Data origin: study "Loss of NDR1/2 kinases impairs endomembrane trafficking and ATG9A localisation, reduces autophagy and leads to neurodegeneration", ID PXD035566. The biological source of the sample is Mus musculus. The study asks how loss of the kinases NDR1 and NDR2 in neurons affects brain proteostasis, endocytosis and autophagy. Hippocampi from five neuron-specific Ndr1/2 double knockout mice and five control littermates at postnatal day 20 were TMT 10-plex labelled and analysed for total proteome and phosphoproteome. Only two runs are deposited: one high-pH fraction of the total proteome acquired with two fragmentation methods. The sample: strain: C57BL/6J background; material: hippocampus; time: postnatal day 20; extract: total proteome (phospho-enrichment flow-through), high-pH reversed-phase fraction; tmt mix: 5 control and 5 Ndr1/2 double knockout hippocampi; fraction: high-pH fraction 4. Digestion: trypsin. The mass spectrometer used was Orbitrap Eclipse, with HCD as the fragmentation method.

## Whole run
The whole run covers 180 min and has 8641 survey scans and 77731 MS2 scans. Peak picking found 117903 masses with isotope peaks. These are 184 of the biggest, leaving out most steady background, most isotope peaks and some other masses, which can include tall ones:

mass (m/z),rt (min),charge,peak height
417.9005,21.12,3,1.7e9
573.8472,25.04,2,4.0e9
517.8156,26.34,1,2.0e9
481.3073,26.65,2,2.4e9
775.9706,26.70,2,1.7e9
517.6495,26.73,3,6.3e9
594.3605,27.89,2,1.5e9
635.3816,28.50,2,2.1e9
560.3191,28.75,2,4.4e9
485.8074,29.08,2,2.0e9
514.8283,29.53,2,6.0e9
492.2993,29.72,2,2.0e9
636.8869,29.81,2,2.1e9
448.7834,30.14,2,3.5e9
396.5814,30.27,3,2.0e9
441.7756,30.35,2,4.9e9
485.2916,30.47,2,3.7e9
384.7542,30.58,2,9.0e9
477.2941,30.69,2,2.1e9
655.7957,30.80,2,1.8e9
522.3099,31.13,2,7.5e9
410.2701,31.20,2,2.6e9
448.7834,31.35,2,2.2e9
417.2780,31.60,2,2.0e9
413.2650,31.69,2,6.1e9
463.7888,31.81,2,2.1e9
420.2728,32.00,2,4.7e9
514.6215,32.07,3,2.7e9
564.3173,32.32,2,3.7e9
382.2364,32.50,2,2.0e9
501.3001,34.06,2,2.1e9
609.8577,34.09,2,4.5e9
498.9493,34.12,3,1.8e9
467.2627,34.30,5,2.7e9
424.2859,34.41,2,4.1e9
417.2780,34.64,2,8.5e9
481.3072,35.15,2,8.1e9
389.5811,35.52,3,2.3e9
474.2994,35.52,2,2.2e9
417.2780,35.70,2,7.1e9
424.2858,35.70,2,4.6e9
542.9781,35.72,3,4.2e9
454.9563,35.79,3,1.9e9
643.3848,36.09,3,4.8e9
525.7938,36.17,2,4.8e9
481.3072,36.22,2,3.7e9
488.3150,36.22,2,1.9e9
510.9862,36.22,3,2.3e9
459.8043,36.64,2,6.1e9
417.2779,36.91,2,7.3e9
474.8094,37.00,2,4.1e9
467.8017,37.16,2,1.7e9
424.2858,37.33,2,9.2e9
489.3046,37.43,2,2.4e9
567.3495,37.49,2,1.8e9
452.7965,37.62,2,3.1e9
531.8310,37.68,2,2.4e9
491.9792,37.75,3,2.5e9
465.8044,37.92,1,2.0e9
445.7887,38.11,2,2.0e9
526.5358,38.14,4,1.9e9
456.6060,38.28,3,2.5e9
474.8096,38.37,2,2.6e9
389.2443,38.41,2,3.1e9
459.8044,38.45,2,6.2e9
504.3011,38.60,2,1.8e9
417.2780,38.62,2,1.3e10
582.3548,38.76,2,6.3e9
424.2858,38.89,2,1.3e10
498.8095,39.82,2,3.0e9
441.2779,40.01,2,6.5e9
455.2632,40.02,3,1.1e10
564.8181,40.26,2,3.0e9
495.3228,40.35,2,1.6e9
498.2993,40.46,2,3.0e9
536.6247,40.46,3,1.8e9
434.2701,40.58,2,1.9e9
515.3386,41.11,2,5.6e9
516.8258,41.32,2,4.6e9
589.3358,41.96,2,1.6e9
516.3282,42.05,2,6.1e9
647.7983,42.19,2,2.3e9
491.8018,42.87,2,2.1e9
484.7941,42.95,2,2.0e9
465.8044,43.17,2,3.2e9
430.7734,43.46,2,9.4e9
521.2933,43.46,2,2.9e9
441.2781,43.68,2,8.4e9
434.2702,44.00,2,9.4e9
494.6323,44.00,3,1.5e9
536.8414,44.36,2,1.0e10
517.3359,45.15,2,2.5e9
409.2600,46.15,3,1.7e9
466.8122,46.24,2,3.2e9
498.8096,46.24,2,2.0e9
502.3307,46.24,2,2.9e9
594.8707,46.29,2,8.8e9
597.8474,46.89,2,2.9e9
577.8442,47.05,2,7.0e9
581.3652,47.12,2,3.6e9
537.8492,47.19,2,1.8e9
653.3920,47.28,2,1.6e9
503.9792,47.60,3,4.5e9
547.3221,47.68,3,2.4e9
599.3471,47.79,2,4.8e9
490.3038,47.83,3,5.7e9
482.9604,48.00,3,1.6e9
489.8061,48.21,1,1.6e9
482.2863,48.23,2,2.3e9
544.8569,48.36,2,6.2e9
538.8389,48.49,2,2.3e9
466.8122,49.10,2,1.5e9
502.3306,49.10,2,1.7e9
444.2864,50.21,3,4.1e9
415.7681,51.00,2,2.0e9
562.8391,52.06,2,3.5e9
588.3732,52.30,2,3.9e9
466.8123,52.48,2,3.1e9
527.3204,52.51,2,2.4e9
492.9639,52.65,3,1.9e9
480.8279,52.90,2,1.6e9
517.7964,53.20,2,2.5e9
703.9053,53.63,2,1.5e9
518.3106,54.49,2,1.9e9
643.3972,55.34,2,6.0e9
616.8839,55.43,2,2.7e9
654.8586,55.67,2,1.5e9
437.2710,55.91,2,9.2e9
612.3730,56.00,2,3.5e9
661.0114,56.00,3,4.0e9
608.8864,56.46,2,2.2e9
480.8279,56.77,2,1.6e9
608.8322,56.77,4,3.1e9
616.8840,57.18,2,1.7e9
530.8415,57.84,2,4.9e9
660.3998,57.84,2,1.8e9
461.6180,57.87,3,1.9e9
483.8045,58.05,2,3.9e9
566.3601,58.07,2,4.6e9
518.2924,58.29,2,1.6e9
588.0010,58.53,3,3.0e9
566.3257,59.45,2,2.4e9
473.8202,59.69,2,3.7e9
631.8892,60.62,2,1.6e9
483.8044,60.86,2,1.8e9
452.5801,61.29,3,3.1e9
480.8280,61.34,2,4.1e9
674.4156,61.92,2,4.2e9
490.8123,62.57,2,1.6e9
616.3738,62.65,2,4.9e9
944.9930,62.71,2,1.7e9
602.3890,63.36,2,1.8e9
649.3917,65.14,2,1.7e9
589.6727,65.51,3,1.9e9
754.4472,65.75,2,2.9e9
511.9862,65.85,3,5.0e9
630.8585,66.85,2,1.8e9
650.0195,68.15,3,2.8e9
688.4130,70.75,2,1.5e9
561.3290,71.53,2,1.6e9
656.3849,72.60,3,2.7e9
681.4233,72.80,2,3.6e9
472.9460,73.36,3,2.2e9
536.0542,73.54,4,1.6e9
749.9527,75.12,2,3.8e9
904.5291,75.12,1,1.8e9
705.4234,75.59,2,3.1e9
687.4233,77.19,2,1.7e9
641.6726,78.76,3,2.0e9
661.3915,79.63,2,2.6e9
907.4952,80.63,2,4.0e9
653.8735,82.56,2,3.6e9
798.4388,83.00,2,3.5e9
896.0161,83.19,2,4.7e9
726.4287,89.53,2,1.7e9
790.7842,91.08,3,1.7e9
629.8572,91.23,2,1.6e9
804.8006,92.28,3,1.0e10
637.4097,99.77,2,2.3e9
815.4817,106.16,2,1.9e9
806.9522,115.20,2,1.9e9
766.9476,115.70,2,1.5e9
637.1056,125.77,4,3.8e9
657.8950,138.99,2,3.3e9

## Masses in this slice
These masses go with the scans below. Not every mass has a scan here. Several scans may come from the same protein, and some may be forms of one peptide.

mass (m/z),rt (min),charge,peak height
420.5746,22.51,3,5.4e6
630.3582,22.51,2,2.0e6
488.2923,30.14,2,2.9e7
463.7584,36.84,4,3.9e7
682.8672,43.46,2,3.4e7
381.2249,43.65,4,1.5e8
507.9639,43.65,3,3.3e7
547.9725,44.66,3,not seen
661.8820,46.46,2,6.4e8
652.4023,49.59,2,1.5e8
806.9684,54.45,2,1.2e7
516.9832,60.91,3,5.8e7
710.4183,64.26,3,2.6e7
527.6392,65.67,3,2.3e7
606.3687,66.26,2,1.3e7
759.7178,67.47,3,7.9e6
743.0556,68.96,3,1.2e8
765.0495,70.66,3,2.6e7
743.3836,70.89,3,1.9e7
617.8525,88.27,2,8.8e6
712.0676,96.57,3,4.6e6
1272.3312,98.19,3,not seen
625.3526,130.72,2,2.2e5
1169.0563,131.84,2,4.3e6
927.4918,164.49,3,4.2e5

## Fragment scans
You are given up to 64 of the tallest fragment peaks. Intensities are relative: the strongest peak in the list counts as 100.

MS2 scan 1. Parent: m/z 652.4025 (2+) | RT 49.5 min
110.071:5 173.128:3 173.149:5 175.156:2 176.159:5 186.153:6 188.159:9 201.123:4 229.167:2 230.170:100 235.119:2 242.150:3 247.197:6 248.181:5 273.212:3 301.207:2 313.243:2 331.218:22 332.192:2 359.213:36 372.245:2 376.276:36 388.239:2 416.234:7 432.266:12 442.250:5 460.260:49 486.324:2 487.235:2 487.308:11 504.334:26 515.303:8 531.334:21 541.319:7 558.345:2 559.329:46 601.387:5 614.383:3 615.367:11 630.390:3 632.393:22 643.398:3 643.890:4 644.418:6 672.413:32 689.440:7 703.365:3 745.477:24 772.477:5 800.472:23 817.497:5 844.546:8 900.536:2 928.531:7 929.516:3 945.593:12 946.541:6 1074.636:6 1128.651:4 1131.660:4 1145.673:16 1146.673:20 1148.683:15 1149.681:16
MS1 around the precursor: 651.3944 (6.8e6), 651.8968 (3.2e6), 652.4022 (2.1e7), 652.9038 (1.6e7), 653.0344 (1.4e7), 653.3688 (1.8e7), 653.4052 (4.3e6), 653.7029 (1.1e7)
Best candidate: [TMT6plex]-ETVLQQK[TMT6plex] (firm)
Ions assigned: 376.276 is y1; 504.334 is y2; 632.393 is y3; 745.477 is y4; 844.546 is y5; 945.593 is y6; 359.213 is b1; 460.260 is b2; 559.329 is b3; 672.413 is b4; 800.472 is b5; 928.531 is b6; 486.324 is y2-H2O; 487.308 is y2-NH3; 614.383 is y3-H2O; 615.367 is y3-NH3; 442.250 is b2-H2O; 541.319 is b3-H2O; 331.218 is a1; 432.266 is a2; 531.334 is a3; 644.418 is a4; 772.477 is a5; 900.536 is a6; 643.398 is parent-H2O(2+); 643.890 is parent-NH3(2+); 173.128 is internal TV-CO; 201.123 is internal TV; 242.150 is internal LQ; 230.170 is whole tag

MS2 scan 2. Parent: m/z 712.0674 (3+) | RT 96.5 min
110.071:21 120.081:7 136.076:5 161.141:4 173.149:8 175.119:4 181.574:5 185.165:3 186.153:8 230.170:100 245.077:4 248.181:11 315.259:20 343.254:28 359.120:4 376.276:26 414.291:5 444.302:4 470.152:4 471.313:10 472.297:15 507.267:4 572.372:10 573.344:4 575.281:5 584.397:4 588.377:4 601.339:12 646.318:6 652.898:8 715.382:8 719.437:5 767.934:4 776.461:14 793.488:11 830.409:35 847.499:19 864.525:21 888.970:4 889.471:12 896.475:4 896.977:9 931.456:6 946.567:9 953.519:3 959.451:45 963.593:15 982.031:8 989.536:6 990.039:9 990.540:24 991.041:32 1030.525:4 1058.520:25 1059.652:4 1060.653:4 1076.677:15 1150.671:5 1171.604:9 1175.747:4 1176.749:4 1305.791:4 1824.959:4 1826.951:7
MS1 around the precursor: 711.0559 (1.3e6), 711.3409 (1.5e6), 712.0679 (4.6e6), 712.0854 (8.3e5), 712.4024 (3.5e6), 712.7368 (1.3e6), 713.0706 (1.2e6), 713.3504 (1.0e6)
Best candidate: [TMT6plex]-IEENDEVLVAGFGRK[TMT6plex] (firm)
Ions assigned: 376.276 is y1; 793.488 is y5; 864.525 is y6; 963.593 is y7; 1076.677 is y8; 1175.747 is y9; 588.377 is y9(2+); 652.898 is y10(2+); 896.475 is y14(2+); 343.254 is b1; 472.297 is b2; 601.339 is b3; 715.382 is b4; 830.409 is b5; 959.451 is b6; 1058.520 is b7; 1171.604 is b8; 572.372 is y3-NH3; 719.437 is y4-NH3; 776.461 is y5-NH3; 847.499 is y6-NH3; 946.567 is y7-NH3; 1059.652 is y8-NH3; 315.259 is a1; 444.302 is a2; 573.344 is a3; 931.456 is a6; 1030.525 is a7; 245.077 is internal DE; 359.120 is internal END; 120.081 is Imm-F; 230.170 is whole tag; 1060.653 is y8-NH3 isotope; 1176.749 is y9 isotope

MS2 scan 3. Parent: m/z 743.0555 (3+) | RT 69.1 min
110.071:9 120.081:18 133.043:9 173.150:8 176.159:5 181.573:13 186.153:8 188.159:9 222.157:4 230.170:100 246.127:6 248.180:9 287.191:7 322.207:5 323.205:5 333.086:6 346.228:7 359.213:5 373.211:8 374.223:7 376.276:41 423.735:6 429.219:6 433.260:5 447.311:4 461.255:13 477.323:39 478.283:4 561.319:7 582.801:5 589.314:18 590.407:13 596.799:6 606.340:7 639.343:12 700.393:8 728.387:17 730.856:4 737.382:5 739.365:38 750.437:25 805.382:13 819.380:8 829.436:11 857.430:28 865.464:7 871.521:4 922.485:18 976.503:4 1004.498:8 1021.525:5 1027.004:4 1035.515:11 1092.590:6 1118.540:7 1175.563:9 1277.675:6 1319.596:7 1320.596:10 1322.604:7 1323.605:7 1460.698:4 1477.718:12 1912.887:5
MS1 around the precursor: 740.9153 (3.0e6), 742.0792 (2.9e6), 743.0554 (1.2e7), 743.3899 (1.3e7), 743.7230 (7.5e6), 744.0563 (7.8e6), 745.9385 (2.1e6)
Best candidate: [TMT6plex]-GSSQREFNGLGDC[Carbamidomethyl]LTK[TMT6plex] (firm)
Ions assigned: 376.276 is y1; 477.323 is y2; 590.407 is y3; 750.437 is y4; 865.464 is y5; 922.485 is y6; 1092.590 is y8; 287.191 is b1; 374.223 is b2; 461.255 is b3; 589.314 is b4; 373.211 is b5(2+); 1021.525 is b7; 596.799 is b9(2+); 1477.718 is b12; 739.365 is b12(2+); 819.380 is b13(2+); 728.387 is b5-NH3; 857.430 is b6-NH3; 429.219 is b6-NH3(2+); 1004.498 is b7-NH3; 1118.540 is b8-NH3; 1175.563 is b9-NH3; 1460.698 is b12-NH3; 730.856 is b12-NH3(2+); 346.228 is a2; 433.260 is a3; 561.319 is a4; 737.382 is parent-NH3(3+); 333.086 is internal GDC[Carbamidomethyl]; 120.081 is Imm-F; 133.043 is Imm-C(cam); 230.170 is whole tag

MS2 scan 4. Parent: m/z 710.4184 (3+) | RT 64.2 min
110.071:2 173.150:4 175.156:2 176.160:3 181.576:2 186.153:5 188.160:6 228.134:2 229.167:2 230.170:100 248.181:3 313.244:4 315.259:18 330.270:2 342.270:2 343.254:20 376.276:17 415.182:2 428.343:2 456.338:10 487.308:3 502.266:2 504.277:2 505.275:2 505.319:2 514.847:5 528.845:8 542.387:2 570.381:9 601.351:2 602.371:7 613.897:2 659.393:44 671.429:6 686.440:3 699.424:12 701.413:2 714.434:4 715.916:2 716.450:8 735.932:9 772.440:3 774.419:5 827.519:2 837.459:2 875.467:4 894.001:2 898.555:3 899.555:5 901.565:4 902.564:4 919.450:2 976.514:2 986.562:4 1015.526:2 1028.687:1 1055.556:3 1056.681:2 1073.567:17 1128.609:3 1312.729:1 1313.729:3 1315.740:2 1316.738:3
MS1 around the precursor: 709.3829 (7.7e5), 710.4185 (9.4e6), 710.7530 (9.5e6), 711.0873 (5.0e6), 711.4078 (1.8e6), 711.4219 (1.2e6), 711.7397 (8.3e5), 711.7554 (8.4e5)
Best candidate: [TMT6plex]-ILNEK[TMT6plex]PTTDGPEK[TMT6plex] (firm)
Ions assigned: 376.276 is y1; 505.319 is y2; 602.371 is y3; 659.393 is y4; 774.419 is y5; 875.467 is y6; 976.514 is y7; 1073.567 is y8; 715.916 is y9(2+); 837.459 is y11(2+); 894.001 is y12(2+); 343.254 is b1; 456.338 is b2; 570.381 is b3; 699.424 is b4; 1056.681 is b5; 528.845 is b5(2+); 735.932 is b9(2+); 487.308 is y2-H2O; 1055.556 is y8-H2O; 315.259 is a1; 428.343 is a2; 542.387 is a3; 671.429 is a4; 1028.687 is a5; 228.134 is internal LN; 415.182 is internal PTTD; 601.351 is internal NEK[TMT6plex]; 714.434 is internal LNEK[TMT6plex]; 230.170 is whole tag

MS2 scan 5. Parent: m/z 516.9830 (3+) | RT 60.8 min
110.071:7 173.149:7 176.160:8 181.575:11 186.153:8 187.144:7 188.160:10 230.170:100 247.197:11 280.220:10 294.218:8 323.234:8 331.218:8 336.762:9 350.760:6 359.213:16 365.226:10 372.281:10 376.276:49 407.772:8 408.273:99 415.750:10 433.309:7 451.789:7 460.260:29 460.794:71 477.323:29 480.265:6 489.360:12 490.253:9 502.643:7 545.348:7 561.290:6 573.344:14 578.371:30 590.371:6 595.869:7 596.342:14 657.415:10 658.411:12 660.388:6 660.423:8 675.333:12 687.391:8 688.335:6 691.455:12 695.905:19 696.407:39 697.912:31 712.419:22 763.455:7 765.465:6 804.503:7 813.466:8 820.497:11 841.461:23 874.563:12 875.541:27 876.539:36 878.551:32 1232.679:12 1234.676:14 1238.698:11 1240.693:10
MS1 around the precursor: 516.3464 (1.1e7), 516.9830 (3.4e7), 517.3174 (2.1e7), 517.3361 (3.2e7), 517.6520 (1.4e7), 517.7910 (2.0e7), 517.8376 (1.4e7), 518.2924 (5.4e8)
Best candidate: [TMT6plex]-ETIRELTTK[TMT6plex] (firm)
Ions assigned: 376.276 is y1; 477.323 is y2; 578.371 is y3; 691.455 is y4; 820.497 is y5; 545.348 is y7(2+); 595.869 is y8(2+); 359.213 is b1; 460.260 is b2; 573.344 is b3; 365.226 is b4(2+); 712.419 is b4-NH3; 841.461 is b5-NH3; 331.218 is a1; 230.170 is whole tag

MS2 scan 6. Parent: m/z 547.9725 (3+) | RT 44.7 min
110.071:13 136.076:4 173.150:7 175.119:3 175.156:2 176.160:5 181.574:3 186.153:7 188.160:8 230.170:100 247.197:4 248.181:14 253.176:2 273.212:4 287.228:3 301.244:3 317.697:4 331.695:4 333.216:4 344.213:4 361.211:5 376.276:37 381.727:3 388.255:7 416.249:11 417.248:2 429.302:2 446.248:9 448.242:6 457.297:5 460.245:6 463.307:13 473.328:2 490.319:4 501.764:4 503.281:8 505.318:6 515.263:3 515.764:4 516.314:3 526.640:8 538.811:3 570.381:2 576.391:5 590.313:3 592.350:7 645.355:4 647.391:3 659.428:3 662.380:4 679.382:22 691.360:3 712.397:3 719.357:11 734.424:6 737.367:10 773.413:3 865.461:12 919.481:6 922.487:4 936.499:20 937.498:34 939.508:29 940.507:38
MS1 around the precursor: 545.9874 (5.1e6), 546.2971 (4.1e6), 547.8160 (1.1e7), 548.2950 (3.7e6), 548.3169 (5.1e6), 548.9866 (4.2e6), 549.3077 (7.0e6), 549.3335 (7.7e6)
Best candidate: [TMT6plex]-RFEQEM[Oxidation]LSK[TMT6plex] (firm)
Ions assigned: 376.276 is y1; 463.307 is y2; 576.391 is y3; 662.380 is b3; 331.695 is b3(2+); 919.481 is b5; 460.245 is b5(2+); 659.428 is y4-CH4SO; 516.314 is b2-NH3; 645.355 is b3-NH3; 773.413 is b4-NH3; 526.640 is parent-CH4SO(3+); 230.170 is whole tag

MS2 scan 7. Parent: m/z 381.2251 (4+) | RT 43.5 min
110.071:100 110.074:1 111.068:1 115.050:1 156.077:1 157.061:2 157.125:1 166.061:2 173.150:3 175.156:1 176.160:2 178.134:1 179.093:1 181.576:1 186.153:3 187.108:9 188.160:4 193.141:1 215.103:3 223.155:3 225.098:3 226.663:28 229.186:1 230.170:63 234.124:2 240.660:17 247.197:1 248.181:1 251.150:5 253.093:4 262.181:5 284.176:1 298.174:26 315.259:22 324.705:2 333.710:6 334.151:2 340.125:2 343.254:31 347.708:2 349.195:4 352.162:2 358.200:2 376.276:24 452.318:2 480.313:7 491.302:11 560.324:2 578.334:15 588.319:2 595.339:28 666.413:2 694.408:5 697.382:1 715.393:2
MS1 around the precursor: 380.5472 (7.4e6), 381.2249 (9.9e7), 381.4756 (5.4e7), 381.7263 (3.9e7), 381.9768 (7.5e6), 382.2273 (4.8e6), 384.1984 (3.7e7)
Best candidate: [TMT6plex]-LHDVLHSDK[TMT6plex] (firm)
Ions assigned: 376.276 is y1; 491.302 is y2; 578.334 is y3; 715.393 is y4; 358.200 is y4(2+); 343.254 is b1; 480.313 is b2; 240.660 is b2(2+); 595.339 is b3; 298.174 is b3(2+); 694.408 is b4; 347.708 is b4(2+); 560.324 is y3-H2O; 697.382 is y4-H2O; 349.195 is y4-H2O(2+); 315.259 is a1; 452.318 is a2; 666.413 is a4; 187.108 is internal DV-CO; 215.103 is internal DV; 223.155 is internal LH-CO; 225.098 is internal HS; 251.150 is internal LH; 253.093 is internal HD; 340.125 is internal HSD; 352.162 is internal HDV; 110.071 is Imm-H; 230.170 is whole tag

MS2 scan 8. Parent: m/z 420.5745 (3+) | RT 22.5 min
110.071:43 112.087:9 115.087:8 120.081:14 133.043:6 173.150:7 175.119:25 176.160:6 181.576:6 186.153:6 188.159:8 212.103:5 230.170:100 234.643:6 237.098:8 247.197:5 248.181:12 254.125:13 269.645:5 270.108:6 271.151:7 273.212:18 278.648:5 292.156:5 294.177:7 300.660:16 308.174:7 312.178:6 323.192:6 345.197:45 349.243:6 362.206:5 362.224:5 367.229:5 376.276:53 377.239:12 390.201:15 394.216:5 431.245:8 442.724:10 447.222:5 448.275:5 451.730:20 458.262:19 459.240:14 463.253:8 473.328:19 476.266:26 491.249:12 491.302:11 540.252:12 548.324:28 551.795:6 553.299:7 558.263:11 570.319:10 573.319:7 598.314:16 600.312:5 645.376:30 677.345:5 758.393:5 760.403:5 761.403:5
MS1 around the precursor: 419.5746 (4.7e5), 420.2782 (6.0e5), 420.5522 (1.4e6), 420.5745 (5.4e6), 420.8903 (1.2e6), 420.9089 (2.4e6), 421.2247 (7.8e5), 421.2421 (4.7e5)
Best candidate: [TMT6plex]-DNRPGDK[TMT6plex] (firm)
Ions assigned: 376.276 is y1; 491.302 is y2; 548.324 is y3; 645.376 is y4; 323.192 is y4(2+); 458.262 is y6(2+); 345.197 is b1; 459.240 is b2; 308.174 is b3(2+); 442.724 is b6(2+); 598.314 is b3-NH3; 431.245 is a2; 270.108 is internal PGD; 112.087 is Imm-R-NH3; 230.170 is whole tag

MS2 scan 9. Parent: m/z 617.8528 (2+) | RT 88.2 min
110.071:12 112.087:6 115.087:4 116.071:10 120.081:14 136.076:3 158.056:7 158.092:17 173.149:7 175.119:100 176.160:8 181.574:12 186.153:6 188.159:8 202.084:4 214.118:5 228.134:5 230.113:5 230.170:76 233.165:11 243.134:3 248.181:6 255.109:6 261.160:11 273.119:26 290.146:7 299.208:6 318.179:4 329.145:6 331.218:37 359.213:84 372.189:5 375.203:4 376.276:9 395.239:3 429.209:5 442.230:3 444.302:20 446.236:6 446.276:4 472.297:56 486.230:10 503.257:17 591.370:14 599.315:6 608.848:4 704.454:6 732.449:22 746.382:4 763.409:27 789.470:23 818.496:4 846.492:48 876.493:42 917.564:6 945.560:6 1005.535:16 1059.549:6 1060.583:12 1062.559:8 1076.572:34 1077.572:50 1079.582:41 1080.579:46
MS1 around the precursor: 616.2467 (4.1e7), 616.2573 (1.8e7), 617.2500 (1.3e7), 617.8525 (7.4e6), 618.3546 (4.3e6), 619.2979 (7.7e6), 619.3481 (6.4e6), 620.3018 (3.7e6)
Best candidate: [TMT6plex]-Q[Deamidated]IFLGGVDR (firm)
Ions assigned: 175.119 is y1; 290.146 is y2; 446.236 is y4; 503.257 is y5; 763.409 is y7; 876.493 is y8; 359.213 is b1; 472.297 is b2; 732.449 is b4; 789.470 is b5; 846.492 is b6; 945.560 is b7; 1060.583 is b8; 158.092 is y1-NH3; 273.119 is y2-NH3; 372.189 is y3-NH3; 429.209 is y4-NH3; 486.230 is y5-NH3; 599.315 is y6-NH3; 746.382 is y7-NH3; 331.218 is a1; 444.302 is a2; 591.370 is a3; 704.454 is a4; 818.496 is a6; 917.564 is a7; 608.848 is parent-H2O(2+); 214.118 is internal GGV; 228.134 is internal LGG; 233.165 is internal IF-CO; 261.160 is internal IF; 318.179 is internal FLG; 329.145 is internal GGVD; 375.203 is internal FLGG; 112.087 is Imm-R-NH3; 120.081 is Imm-F; 230.170 is whole tag

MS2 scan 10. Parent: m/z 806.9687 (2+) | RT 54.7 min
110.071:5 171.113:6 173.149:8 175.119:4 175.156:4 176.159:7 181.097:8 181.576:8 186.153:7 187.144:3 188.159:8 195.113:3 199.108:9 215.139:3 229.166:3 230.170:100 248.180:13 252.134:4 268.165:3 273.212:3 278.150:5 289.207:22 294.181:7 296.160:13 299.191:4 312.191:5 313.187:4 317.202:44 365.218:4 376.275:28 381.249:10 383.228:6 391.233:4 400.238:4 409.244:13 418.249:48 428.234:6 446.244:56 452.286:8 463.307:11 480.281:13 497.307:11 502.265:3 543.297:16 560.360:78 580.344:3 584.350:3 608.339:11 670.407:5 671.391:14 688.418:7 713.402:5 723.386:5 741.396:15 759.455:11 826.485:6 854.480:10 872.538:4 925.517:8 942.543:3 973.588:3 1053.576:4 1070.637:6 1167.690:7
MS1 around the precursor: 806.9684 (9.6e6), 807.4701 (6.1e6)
Best candidate: [TMT6plex]-SEPPTLAQPSK[TMT6plex] (firm)
Ions assigned: 376.275 is y1; 463.307 is y2; 560.360 is y3; 688.418 is y4; 759.455 is y5; 872.538 is y6; 973.588 is y7; 1070.637 is y8; 1167.690 is y9; 584.350 is y9(2+); 317.202 is b1; 446.244 is b2; 543.297 is b3; 741.396 is b5; 854.480 is b6; 925.517 is b7; 1053.576 is b8; 670.407 is y4-H2O; 671.391 is y4-NH3; 428.234 is b2-H2O; 723.386 is b5-H2O; 289.207 is a1; 418.249 is a2; 713.402 is a5; 826.485 is a6; 171.113 is internal PT-CO; 181.097 is internal PT-H2O; 187.144 is internal TL-CO; 195.113 is internal PP; 199.108 is internal PT; 215.139 is internal TL; 278.150 is internal PPT-H2O; 294.181 is internal PTL-H2O; 296.160 is internal PPT; 312.191 is internal PTL; 313.187 is internal LAQ; 383.228 is internal PTLA; 409.244 is internal PPTL; 480.281 is internal PPTLA; 608.339 is internal PPTLAQ; 230.170 is whole tag

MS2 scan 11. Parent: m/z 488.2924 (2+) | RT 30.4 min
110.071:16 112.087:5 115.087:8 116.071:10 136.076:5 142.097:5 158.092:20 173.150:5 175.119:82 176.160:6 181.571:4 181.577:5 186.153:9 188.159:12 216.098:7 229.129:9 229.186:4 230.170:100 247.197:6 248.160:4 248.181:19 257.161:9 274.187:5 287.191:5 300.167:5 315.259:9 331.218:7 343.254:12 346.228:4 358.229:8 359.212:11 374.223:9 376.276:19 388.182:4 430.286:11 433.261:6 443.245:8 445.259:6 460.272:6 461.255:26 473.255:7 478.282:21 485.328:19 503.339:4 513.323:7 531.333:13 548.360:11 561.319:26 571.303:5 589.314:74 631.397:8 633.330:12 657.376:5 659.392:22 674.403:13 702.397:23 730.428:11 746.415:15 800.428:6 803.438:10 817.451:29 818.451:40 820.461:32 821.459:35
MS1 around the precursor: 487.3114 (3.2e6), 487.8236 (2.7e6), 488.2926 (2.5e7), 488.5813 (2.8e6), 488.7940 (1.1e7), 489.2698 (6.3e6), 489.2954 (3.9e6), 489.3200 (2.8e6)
Best candidate: [TMT6plex]-LSTQAAR (good)
Ions assigned: 175.119 is y1; 633.330 is y6; 343.254 is b1; 430.286 is b2; 531.333 is b3; 659.392 is b4; 730.428 is b5; 158.092 is y1-NH3; 229.129 is y2-NH3; 300.167 is y3-NH3; 513.323 is b3-H2O; 315.259 is a1; 503.339 is a3; 631.397 is a4; 388.182 is internal STQA; 112.087 is Imm-R-NH3; 230.170 is whole tag

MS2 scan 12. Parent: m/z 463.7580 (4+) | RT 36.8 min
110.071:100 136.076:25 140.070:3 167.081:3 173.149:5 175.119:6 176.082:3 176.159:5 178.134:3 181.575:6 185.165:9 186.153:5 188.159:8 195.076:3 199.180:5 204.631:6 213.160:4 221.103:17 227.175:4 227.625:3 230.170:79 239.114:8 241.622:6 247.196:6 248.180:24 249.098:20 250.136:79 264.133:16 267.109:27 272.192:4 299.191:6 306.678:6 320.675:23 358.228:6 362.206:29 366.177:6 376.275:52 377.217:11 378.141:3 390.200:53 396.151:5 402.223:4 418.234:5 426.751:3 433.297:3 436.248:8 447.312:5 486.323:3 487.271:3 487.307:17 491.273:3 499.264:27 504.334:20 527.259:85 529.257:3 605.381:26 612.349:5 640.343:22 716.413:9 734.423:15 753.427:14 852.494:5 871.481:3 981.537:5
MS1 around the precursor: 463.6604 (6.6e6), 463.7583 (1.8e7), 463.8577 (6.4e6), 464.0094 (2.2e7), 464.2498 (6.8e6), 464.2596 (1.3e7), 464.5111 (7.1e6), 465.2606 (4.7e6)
Best candidate: [TMT6plex]-C[Carbamidomethyl]HLLVEHETQK[TMT6plex] (firm)
Ions assigned: 376.275 is y1; 504.334 is y2; 605.381 is y3; 734.423 is y4; 871.481 is y5; 436.248 is y5(2+); 390.200 is b1; 527.259 is b2; 264.133 is b2(2+); 640.343 is b3; 320.675 is b3(2+); 753.427 is b4; 377.217 is b4(2+); 852.494 is b5; 426.751 is b5(2+); 981.537 is b6; 491.273 is b6(2+); 486.323 is y2-H2O; 487.307 is y2-NH3; 716.413 is y4-H2O; 362.206 is a1; 499.264 is a2; 612.349 is a3; 185.165 is internal LV-CO; 199.180 is internal LL-CO; 213.160 is internal LV; 227.175 is internal LL; 239.114 is internal EH-CO; 249.098 is internal EH-H2O; 267.109 is internal EH; 366.177 is internal VEH; 378.141 is internal EHE-H2O; 396.151 is internal EHE; 110.071 is Imm-H; 230.170 is whole tag

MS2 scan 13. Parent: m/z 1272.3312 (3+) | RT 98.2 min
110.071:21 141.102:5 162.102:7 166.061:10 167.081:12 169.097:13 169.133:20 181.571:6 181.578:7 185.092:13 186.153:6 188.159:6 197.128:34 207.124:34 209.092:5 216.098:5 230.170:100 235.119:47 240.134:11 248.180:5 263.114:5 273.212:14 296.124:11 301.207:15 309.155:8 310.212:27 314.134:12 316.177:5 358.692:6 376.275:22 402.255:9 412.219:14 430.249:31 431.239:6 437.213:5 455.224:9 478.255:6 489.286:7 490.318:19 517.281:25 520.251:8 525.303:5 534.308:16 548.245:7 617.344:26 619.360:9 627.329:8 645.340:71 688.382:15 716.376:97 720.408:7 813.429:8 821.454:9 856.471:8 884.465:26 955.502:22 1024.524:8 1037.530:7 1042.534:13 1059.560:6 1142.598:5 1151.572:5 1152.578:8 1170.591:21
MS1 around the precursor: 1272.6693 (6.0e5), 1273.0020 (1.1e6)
Best candidate: [TMT6plex]-AESQAPAASQPSEPHPVLIPSININSETTENK[TMT6plex] (firm)
Ions assigned: 376.275 is y1; 490.318 is y2; 619.360 is y3; 720.408 is y4; 821.454 is y5; 1037.530 is y7; 1151.572 is y8; 301.207 is b1; 430.249 is b2; 517.281 is b3; 645.340 is b4; 716.376 is b5; 813.429 is b6; 884.465 is b7; 955.502 is b8; 1042.534 is b9; 1170.591 is b10; 627.329 is b4-H2O; 1024.524 is b9-H2O; 1152.578 is b10-H2O; 273.212 is a1; 402.255 is a2; 489.286 is a3; 617.344 is a4; 688.382 is a5; 856.471 is a7; 1142.598 is a10; 141.102 is internal AP-CO; 167.081 is internal PS-H2O; 169.097 is internal AP; 169.133 is internal PV-CO; 185.092 is internal PS; 197.128 is internal PV; 207.124 is internal PH-CO; 216.098 is internal SQ; 235.119 is internal PH; 240.134 is internal APA; 296.124 is internal PSE-H2O; 310.212 is internal PVL; 314.134 is internal PSE; 412.219 is internal PSIN; 431.239 is internal PHPV; 455.224 is internal PAASQ; 525.303 is internal PSINI; 548.245 is internal PSEPH; 110.071 is Imm-H; 230.170 is whole tag

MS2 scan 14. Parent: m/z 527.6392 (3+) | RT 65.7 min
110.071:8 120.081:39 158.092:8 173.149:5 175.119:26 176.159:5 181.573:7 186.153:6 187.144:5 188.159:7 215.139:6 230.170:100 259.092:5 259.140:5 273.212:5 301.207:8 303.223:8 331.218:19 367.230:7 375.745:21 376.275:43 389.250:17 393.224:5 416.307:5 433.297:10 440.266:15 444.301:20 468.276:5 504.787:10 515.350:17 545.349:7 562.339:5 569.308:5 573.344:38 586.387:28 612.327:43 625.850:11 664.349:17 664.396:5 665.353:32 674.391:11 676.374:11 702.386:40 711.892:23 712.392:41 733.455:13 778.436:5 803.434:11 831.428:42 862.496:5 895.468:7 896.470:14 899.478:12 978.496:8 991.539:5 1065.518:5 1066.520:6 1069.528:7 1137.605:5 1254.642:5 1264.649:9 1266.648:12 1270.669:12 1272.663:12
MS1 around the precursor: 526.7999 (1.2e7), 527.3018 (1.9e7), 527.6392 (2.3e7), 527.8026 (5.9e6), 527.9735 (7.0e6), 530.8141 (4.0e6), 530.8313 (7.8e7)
Best candidate: [TMT6plex]-TLEEEFARK[TMT6plex] (firm)
Ions assigned: 376.275 is y1; 375.745 is y4(2+); 440.266 is y5(2+); 504.787 is y6(2+); 1137.605 is y7; 569.308 is y7(2+); 625.850 is y8(2+); 331.218 is b1; 444.301 is b2; 573.344 is b3; 702.386 is b4; 831.428 is b5; 978.496 is b6; 515.350 is y2-NH3; 586.387 is y3-NH3; 733.455 is y4-NH3; 367.230 is y4-NH3(2+); 862.496 is y5-NH3; 991.539 is y6-NH3; 303.223 is a1; 416.307 is a2; 545.349 is a3; 674.391 is a4; 803.434 is a5; 259.092 is internal EE; 120.081 is Imm-F; 230.170 is whole tag

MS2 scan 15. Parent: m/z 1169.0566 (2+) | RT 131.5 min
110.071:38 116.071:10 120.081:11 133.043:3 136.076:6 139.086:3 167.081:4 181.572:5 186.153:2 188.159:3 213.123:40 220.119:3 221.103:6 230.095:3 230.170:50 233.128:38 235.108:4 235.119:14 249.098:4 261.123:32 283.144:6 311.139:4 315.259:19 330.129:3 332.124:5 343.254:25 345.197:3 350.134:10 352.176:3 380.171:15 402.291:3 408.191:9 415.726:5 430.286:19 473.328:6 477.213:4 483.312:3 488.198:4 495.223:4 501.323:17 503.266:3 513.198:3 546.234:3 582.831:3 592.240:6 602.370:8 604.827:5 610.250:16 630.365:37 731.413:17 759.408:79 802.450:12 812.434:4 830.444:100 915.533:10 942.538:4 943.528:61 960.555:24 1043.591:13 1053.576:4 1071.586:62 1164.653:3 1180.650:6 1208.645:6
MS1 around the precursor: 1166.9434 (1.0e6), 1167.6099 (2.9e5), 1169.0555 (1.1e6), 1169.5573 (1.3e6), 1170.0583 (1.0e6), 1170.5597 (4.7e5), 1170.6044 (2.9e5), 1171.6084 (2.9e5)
Best candidate: [TMT6plex]-ISAEEALQHPYFSDFC[Carbamidomethyl]PP (firm)
Ions assigned: 116.071 is y1; 213.123 is y2; 343.254 is b1; 430.286 is b2; 501.323 is b3; 630.365 is b4; 759.408 is b5; 830.444 is b6; 943.528 is b7; 1071.586 is b8; 1208.645 is b9; 604.827 is b9(2+); 483.312 is b3-H2O; 812.434 is b6-H2O; 1053.576 is b8-H2O; 315.259 is a1; 402.291 is a2; 473.328 is a3; 602.370 is a4; 731.413 is a5; 802.450 is a6; 915.533 is a7; 1043.591 is a8; 1180.650 is a9; 233.128 is internal PY-CO; 235.108 is internal FS; 235.119 is internal HP; 261.123 is internal PY; 283.144 is internal YF-CO; 311.139 is internal YF; 330.129 is internal AEE; 332.124 is internal FSD-H2O; 350.134 is internal FSD; 408.191 is internal PYF; 495.223 is internal PYFS; 513.198 is internal YFSD; 610.250 is internal PYFSD; 110.071 is Imm-H; 120.081 is Imm-F; 133.043 is Imm-C(cam); 136.076 is Imm-Y; 230.170 is whole tag

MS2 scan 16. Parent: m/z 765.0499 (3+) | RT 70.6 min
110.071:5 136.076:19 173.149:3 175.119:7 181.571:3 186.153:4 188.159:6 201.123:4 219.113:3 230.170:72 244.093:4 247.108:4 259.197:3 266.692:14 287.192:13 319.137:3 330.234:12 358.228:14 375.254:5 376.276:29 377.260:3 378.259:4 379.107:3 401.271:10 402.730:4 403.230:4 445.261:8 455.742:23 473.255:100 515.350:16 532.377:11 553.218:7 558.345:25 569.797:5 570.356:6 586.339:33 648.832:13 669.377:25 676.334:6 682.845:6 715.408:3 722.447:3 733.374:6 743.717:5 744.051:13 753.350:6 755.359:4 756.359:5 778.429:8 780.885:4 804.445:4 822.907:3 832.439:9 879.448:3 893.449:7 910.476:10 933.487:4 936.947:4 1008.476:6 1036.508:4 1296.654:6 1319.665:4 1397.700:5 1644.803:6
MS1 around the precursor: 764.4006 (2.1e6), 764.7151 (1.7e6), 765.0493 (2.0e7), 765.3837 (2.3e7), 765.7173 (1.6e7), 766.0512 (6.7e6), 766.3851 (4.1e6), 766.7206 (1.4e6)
Best candidate: [TMT6plex]-GADIM[Oxidation]YTGTLDC[Carbamidomethyl]W[Dioxidation]RK[TMT6plex] (good)
Ions assigned: 376.276 is y1; 532.377 is y2; 266.692 is y2(2+); 910.476 is y4; 455.742 is y4(2+); 569.797 is y6(2+); 1296.654 is y8; 648.832 is y8(2+); 1397.700 is y9; 780.885 is y10(2+); 287.192 is b1; 358.228 is b2; 473.255 is b3; 586.339 is b4; 733.374 is b5; 515.350 is y2-NH3; 893.449 is y4-NH3; 1008.476 is y5-NH3; 669.377 is b5-CH4SO; 832.439 is b6-CH4SO; 933.487 is b7-CH4SO; 1319.665 is b11-CH4SO; 259.197 is a1; 330.234 is a2; 445.261 is a3; 558.345 is a4; 743.717 is parent-CH4SO(3+); 379.107 is internal C[Carbamidomethyl]W[Dioxidation]; 136.076 is Imm-Y; 230.170 is whole tag; 744.051 is parent-CH4SO(3+) isotope

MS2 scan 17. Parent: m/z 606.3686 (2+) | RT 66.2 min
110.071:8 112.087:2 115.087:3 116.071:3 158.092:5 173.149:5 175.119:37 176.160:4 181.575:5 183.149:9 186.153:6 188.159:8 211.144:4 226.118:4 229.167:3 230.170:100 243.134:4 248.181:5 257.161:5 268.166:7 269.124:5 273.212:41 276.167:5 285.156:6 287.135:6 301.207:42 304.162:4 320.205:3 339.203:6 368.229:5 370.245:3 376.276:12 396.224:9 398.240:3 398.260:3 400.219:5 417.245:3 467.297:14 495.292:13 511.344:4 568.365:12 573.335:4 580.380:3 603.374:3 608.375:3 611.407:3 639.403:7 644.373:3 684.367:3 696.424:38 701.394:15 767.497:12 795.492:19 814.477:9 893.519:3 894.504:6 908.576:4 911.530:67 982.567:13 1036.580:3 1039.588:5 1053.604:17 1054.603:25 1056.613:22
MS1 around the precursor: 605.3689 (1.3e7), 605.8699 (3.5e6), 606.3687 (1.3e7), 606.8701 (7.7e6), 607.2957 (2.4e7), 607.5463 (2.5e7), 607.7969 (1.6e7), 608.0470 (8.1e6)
Best candidate: [TMT6plex]-APLGAGVIER (firm)
Ions assigned: 175.119 is y1; 304.162 is y2; 417.245 is y3; 573.335 is y5; 644.373 is y6; 701.394 is y7; 814.477 is y8; 911.530 is y9; 301.207 is b1; 398.260 is b2; 511.344 is b3; 568.365 is b4; 639.403 is b5; 696.424 is b6; 795.492 is b7; 908.576 is b8; 158.092 is y1-NH3; 287.135 is y2-NH3; 400.219 is y3-NH3; 684.367 is y7-NH3; 893.519 is y9-H2O; 894.504 is y9-NH3; 273.212 is a1; 611.407 is a5; 767.497 is a7; 183.149 is internal PL-CO; 211.144 is internal PL; 243.134 is internal IE; 268.166 is internal PLG; 285.156 is internal GAGV; 339.203 is internal PLGA; 396.224 is internal PLGAG; 495.292 is internal PLGAGV; 112.087 is Imm-R-NH3; 230.170 is whole tag

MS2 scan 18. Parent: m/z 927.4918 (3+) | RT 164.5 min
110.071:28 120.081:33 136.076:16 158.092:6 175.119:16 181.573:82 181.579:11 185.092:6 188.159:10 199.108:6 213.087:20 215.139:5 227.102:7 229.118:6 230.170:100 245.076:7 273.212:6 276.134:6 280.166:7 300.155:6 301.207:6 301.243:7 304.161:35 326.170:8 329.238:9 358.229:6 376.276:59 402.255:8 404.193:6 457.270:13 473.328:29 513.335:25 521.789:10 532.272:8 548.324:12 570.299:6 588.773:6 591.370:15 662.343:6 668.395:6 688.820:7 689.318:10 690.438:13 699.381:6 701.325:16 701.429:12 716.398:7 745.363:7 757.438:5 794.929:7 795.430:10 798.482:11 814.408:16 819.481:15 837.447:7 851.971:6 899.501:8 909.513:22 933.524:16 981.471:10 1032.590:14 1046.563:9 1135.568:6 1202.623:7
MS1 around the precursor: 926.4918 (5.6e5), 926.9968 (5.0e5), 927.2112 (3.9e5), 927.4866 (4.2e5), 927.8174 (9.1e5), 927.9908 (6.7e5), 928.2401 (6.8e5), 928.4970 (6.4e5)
Best candidate: [TMT6plex]-VAERLDEIFQTGLVAYVDLDER (good)
Ions assigned: 175.119 is y1; 304.161 is y2; 532.272 is y4; 329.238 is b1; 457.270 is b6(2+); 521.789 is b7(2+); 794.929 is b12(2+); 158.092 is y1-NH3; 668.395 is b4-NH3; 301.243 is a1; 120.081 is Imm-F; 136.076 is Imm-Y; 230.170 is whole tag; 795.430 is b12(2+) isotope

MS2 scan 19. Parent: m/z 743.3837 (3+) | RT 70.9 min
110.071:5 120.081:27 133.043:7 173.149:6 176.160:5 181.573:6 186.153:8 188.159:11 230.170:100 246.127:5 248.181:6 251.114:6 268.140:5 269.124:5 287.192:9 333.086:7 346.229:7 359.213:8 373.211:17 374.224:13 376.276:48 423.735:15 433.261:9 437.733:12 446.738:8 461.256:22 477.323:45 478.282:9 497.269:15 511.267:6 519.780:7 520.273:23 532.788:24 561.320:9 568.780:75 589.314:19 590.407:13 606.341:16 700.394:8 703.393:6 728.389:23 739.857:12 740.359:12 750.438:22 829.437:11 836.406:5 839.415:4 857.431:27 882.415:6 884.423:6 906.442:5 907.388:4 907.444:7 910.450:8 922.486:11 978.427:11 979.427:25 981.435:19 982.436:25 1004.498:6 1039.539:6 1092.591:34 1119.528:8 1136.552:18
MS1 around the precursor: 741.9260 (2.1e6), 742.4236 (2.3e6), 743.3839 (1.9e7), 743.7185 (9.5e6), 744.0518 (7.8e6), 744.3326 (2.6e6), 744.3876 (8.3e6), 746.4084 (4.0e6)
Relative to scan 3, this peptide measures about 0.98 Da heavier. Shared peaks include that scan's b4, b5(2+), y1, y2, y3, y4, y6 and y8. Moved by the same mass, divided by the ion's charge: that scan's b12(2+) to 739.857.
Best candidate: [TMT6plex]-GSSQREFN[Deamidated]GLGDC[Carbamidomethyl]LTK[TMT6plex] (firm)
Ions assigned: 376.276 is y1; 477.323 is y2; 590.407 is y3; 750.438 is y4; 922.486 is y6; 1092.591 is y8; 287.192 is b1; 374.224 is b2; 461.256 is b3; 589.314 is b4; 373.211 is b5(2+); 437.733 is b6(2+); 511.267 is b7(2+); 1136.552 is b8; 568.780 is b8(2+); 739.857 is b12(2+); 728.389 is b5-NH3; 857.431 is b6-NH3; 1004.498 is b7-NH3; 1119.528 is b8-NH3; 346.229 is a2; 433.261 is a3; 561.320 is a4; 333.086 is internal GDC[Carbamidomethyl]; 120.081 is Imm-F; 133.043 is Imm-C(cam); 230.170 is whole tag; 740.359 is b12(2+) isotope

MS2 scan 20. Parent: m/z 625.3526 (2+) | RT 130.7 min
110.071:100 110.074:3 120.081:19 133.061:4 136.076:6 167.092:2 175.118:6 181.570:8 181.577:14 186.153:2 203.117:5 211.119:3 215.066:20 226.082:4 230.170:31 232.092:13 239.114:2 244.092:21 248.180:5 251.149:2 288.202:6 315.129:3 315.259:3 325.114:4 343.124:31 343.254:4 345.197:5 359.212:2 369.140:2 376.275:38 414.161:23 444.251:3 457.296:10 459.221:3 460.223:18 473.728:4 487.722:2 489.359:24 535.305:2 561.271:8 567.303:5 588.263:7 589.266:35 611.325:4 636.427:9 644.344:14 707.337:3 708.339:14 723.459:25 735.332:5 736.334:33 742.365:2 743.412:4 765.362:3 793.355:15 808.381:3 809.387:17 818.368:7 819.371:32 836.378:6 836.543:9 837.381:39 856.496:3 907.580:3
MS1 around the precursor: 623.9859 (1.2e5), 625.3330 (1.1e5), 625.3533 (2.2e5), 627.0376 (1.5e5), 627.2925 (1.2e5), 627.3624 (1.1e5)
Best candidate: [Acetyl]-GDQALSFLK[TMT6plex] (firm)
Ions assigned: 376.275 is y1; 489.359 is y2; 636.427 is y3; 723.459 is y4; 836.543 is y5; 907.580 is y6; 215.066 is b2; 343.124 is b3; 414.161 is b4; 325.114 is b3-H2O; 315.129 is a3; 120.081 is Imm-F; 230.170 is whole tag

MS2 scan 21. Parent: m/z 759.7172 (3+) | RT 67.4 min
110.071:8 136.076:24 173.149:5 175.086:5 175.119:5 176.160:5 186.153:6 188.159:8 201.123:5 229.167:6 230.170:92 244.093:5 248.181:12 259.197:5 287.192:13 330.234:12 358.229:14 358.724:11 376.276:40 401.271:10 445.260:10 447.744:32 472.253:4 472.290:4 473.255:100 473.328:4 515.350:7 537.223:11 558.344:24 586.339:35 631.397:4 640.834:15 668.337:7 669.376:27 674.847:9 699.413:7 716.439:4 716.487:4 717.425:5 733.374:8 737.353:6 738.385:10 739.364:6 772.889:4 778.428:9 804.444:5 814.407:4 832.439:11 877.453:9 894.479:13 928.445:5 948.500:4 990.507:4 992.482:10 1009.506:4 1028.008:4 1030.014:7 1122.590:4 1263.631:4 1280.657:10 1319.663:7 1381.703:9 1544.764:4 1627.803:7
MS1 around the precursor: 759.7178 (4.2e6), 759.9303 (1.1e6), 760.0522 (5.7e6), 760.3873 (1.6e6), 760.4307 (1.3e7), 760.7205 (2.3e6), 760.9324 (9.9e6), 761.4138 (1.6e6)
Against scan 16, the neutral mass is about 16.00 Da lighter. Recurring here: that scan's b1, b2, b3, b4, b5 and y1. Shifted by that mass, divided by the ion's charge: scan 16's y4 to 894.479, y4(2+) to 447.744, y8 to 1280.657, y8(2+) to 640.834, y9 to 1381.703.
Best candidate: [TMT6plex]-GADIM[Oxidation]YTGTLDC[Carbamidomethyl]W[Oxidation]RK[TMT6plex] (fair)
Ions assigned: 376.276 is y1; 894.479 is y4; 447.744 is y4(2+); 1009.506 is y5; 1122.590 is y6; 1280.657 is y8; 640.834 is y8(2+); 1381.703 is y9; 1544.764 is y10; 772.889 is y10(2+); 287.192 is b1; 358.229 is b2; 473.255 is b3; 586.339 is b4; 733.374 is b5; 515.350 is y2-NH3; 716.439 is y3-H2O; 717.425 is y3-NH3; 877.453 is y4-NH3; 992.482 is y5-NH3; 1263.631 is y8-NH3; 1627.803 is y11-CH4SO; 669.376 is b5-CH4SO; 832.439 is b6-CH4SO; 990.507 is b8-CH4SO; 1319.663 is b11-CH4SO; 259.197 is a1; 330.234 is a2; 445.260 is a3; 558.344 is a4; 738.385 is parent-CH4SO(3+); 136.076 is Imm-Y; 230.170 is whole tag

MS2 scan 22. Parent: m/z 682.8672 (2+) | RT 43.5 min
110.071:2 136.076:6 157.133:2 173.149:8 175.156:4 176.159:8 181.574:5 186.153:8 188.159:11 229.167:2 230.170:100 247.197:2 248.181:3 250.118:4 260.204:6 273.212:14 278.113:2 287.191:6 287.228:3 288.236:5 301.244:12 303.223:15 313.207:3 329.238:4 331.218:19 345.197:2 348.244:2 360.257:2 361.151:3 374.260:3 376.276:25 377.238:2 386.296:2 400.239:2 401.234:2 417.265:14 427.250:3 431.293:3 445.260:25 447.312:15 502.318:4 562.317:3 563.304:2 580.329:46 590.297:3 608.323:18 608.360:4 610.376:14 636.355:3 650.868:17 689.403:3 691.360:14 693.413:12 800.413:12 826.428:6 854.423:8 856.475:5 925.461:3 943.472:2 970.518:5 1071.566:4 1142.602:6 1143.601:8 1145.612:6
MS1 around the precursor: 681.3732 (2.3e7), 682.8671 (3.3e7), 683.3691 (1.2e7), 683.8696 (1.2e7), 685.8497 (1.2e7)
Best candidate: [TMT6plex]-TNYM[Oxidation]YAK[TMT6plex] (firm)
Ions assigned: 376.276 is y1; 447.312 is y2; 610.376 is y3; 331.218 is b1; 445.260 is b2; 608.323 is b3; 693.413 is y4-CH4SO; 856.475 is y5-CH4SO; 970.518 is y6-CH4SO; 427.250 is b2-H2O; 691.360 is b4-CH4SO; 854.423 is b5-CH4SO; 925.461 is b6-CH4SO; 303.223 is a1; 417.265 is a2; 580.329 is a3; 650.868 is parent-CH4SO(2+); 136.076 is Imm-Y; 230.170 is whole tag

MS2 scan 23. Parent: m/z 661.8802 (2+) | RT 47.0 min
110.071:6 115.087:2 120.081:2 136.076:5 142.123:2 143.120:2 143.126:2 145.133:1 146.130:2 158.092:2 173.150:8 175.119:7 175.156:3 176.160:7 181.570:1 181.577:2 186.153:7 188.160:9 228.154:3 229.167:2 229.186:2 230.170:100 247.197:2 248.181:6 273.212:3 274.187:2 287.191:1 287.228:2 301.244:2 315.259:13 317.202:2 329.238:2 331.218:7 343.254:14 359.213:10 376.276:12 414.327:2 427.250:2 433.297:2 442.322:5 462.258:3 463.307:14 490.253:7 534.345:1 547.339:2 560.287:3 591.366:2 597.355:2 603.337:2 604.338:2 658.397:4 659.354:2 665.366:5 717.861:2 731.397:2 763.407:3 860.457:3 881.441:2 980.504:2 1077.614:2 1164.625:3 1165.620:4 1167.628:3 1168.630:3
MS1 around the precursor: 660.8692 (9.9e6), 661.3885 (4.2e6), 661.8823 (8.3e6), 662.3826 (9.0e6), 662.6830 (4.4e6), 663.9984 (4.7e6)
Best candidate: [TMT6plex]-IVTDSDSK[TMT6plex] (firm)
Ions assigned: 376.276 is y1; 463.307 is y2; 665.366 is y4; 881.441 is y6; 980.504 is y7; 343.254 is b1; 442.322 is b2; 658.397 is b4; 860.457 is b6; 315.259 is a1; 414.327 is a2; 230.170 is whole tag

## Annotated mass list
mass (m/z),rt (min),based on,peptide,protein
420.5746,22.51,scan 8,[TMT6plex]-DNRPGDK[TMT6plex],Nptx1
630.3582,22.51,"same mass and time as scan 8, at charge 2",[TMT6plex]-DNRPGDK[TMT6plex],Nptx1
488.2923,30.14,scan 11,[TMT6plex]-LSTQAAR,Lysmd2
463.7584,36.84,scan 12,[TMT6plex]-C[Carbamidomethyl]HLLVEHETQK[TMT6plex],Slk (or a close relative)
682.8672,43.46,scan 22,[TMT6plex]-TNYM[Oxidation]YAK[TMT6plex],Nptx1
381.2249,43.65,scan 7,[TMT6plex]-LHDVLHSDK[TMT6plex],Cdk5
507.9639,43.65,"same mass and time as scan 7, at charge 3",[TMT6plex]-LHDVLHSDK[TMT6plex],Cdk5
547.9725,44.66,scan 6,[TMT6plex]-RFEQEM[Oxidation]LSK[TMT6plex],Slk
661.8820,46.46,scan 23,[TMT6plex]-IVTDSDSK[TMT6plex],Slk
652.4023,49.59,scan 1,[TMT6plex]-ETVLQQK[TMT6plex],Nptx1
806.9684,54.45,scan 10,[TMT6plex]-SEPPTLAQPSK[TMT6plex],Slk
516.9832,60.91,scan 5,[TMT6plex]-ETIRELTTK[TMT6plex],Nptx1
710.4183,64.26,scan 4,[TMT6plex]-ILNEK[TMT6plex]PTTDGPEK[TMT6plex],Slk
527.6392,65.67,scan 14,[TMT6plex]-TLEEEFARK[TMT6plex],Slk
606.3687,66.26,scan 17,[TMT6plex]-APLGAGVIER,Lysmd2
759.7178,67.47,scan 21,[TMT6plex]-GADIM[Oxidation]YTGTLDC[Carbamidomethyl]W[Oxidation]RK[TMT6plex] (uncertain),"Slc25a4, if the peptide is right"
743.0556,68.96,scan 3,[TMT6plex]-GSSQREFNGLGDC[Carbamidomethyl]LTK[TMT6plex],Slc25a4
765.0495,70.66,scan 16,[TMT6plex]-GADIM[Oxidation]YTGTLDC[Carbamidomethyl]W[Dioxidation]RK[TMT6plex],Slc25a4
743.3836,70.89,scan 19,[TMT6plex]-GSSQREFN[Deamidated]GLGDC[Carbamidomethyl]LTK[TMT6plex],Slc25a4
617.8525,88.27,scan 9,[TMT6plex]-Q[Deamidated]IFLGGVDR,Slc25a4
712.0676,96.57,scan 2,[TMT6plex]-IEENDEVLVAGFGRK[TMT6plex],Rps23
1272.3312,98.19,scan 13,[TMT6plex]-AESQAPAASQPSEPHPVLIPSININSETTENK[TMT6plex],Slk
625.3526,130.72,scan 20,[Acetyl]-GDQALSFLK[TMT6plex],Slc25a4
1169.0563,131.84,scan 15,[TMT6plex]-ISAEEALQHPYFSDFC[Carbamidomethyl]PP,Cdk5
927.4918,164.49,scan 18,[TMT6plex]-VAERLDEIFQTGLVAYVDLDER,Hnrnpr

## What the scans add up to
- Scans 1, 5, 8 and 22: 4 peptides of Neuronal pentraxin-1 (Nptx1, Q62443). These scans cover residues 63-69, 77-85, 221-227 and 236-242 of its 432 residues.
- Scans 3, 9, 16, 19 and 20: 4 peptides of ADP/ATP translocase 1 (Slc25a4, P48962). These scans cover residues 2-10, 97-105, 148-163 and 246-260 of its 298 residues. Scan 21 may belong here too.
- Scans 4, 6, 10, 12, 13, 14 and 23: 7 peptides of STE20-like serine/threonine-protein kinase (Slk, O54988). These scans cover residues 250-260, 380-392, 690-721, 810-817, 860-868, 1151-1161 and 1186-1194 of its 1233 residues. 1 of the peptides could also come from a close relative.
- Scans 7 and 15: 2 peptides of Cyclin-dependent kinase 5 (Cdk5, P49615). These scans cover residues 66-74 and 275-292 of its 292 residues.
- Scans 11 and 17: 2 peptides of LysM and putative peptidoglycan-binding domain-containing protein 2 (Lysmd2, G3X915). These scans cover residues 60-69 and 189-195 of its 215 residues.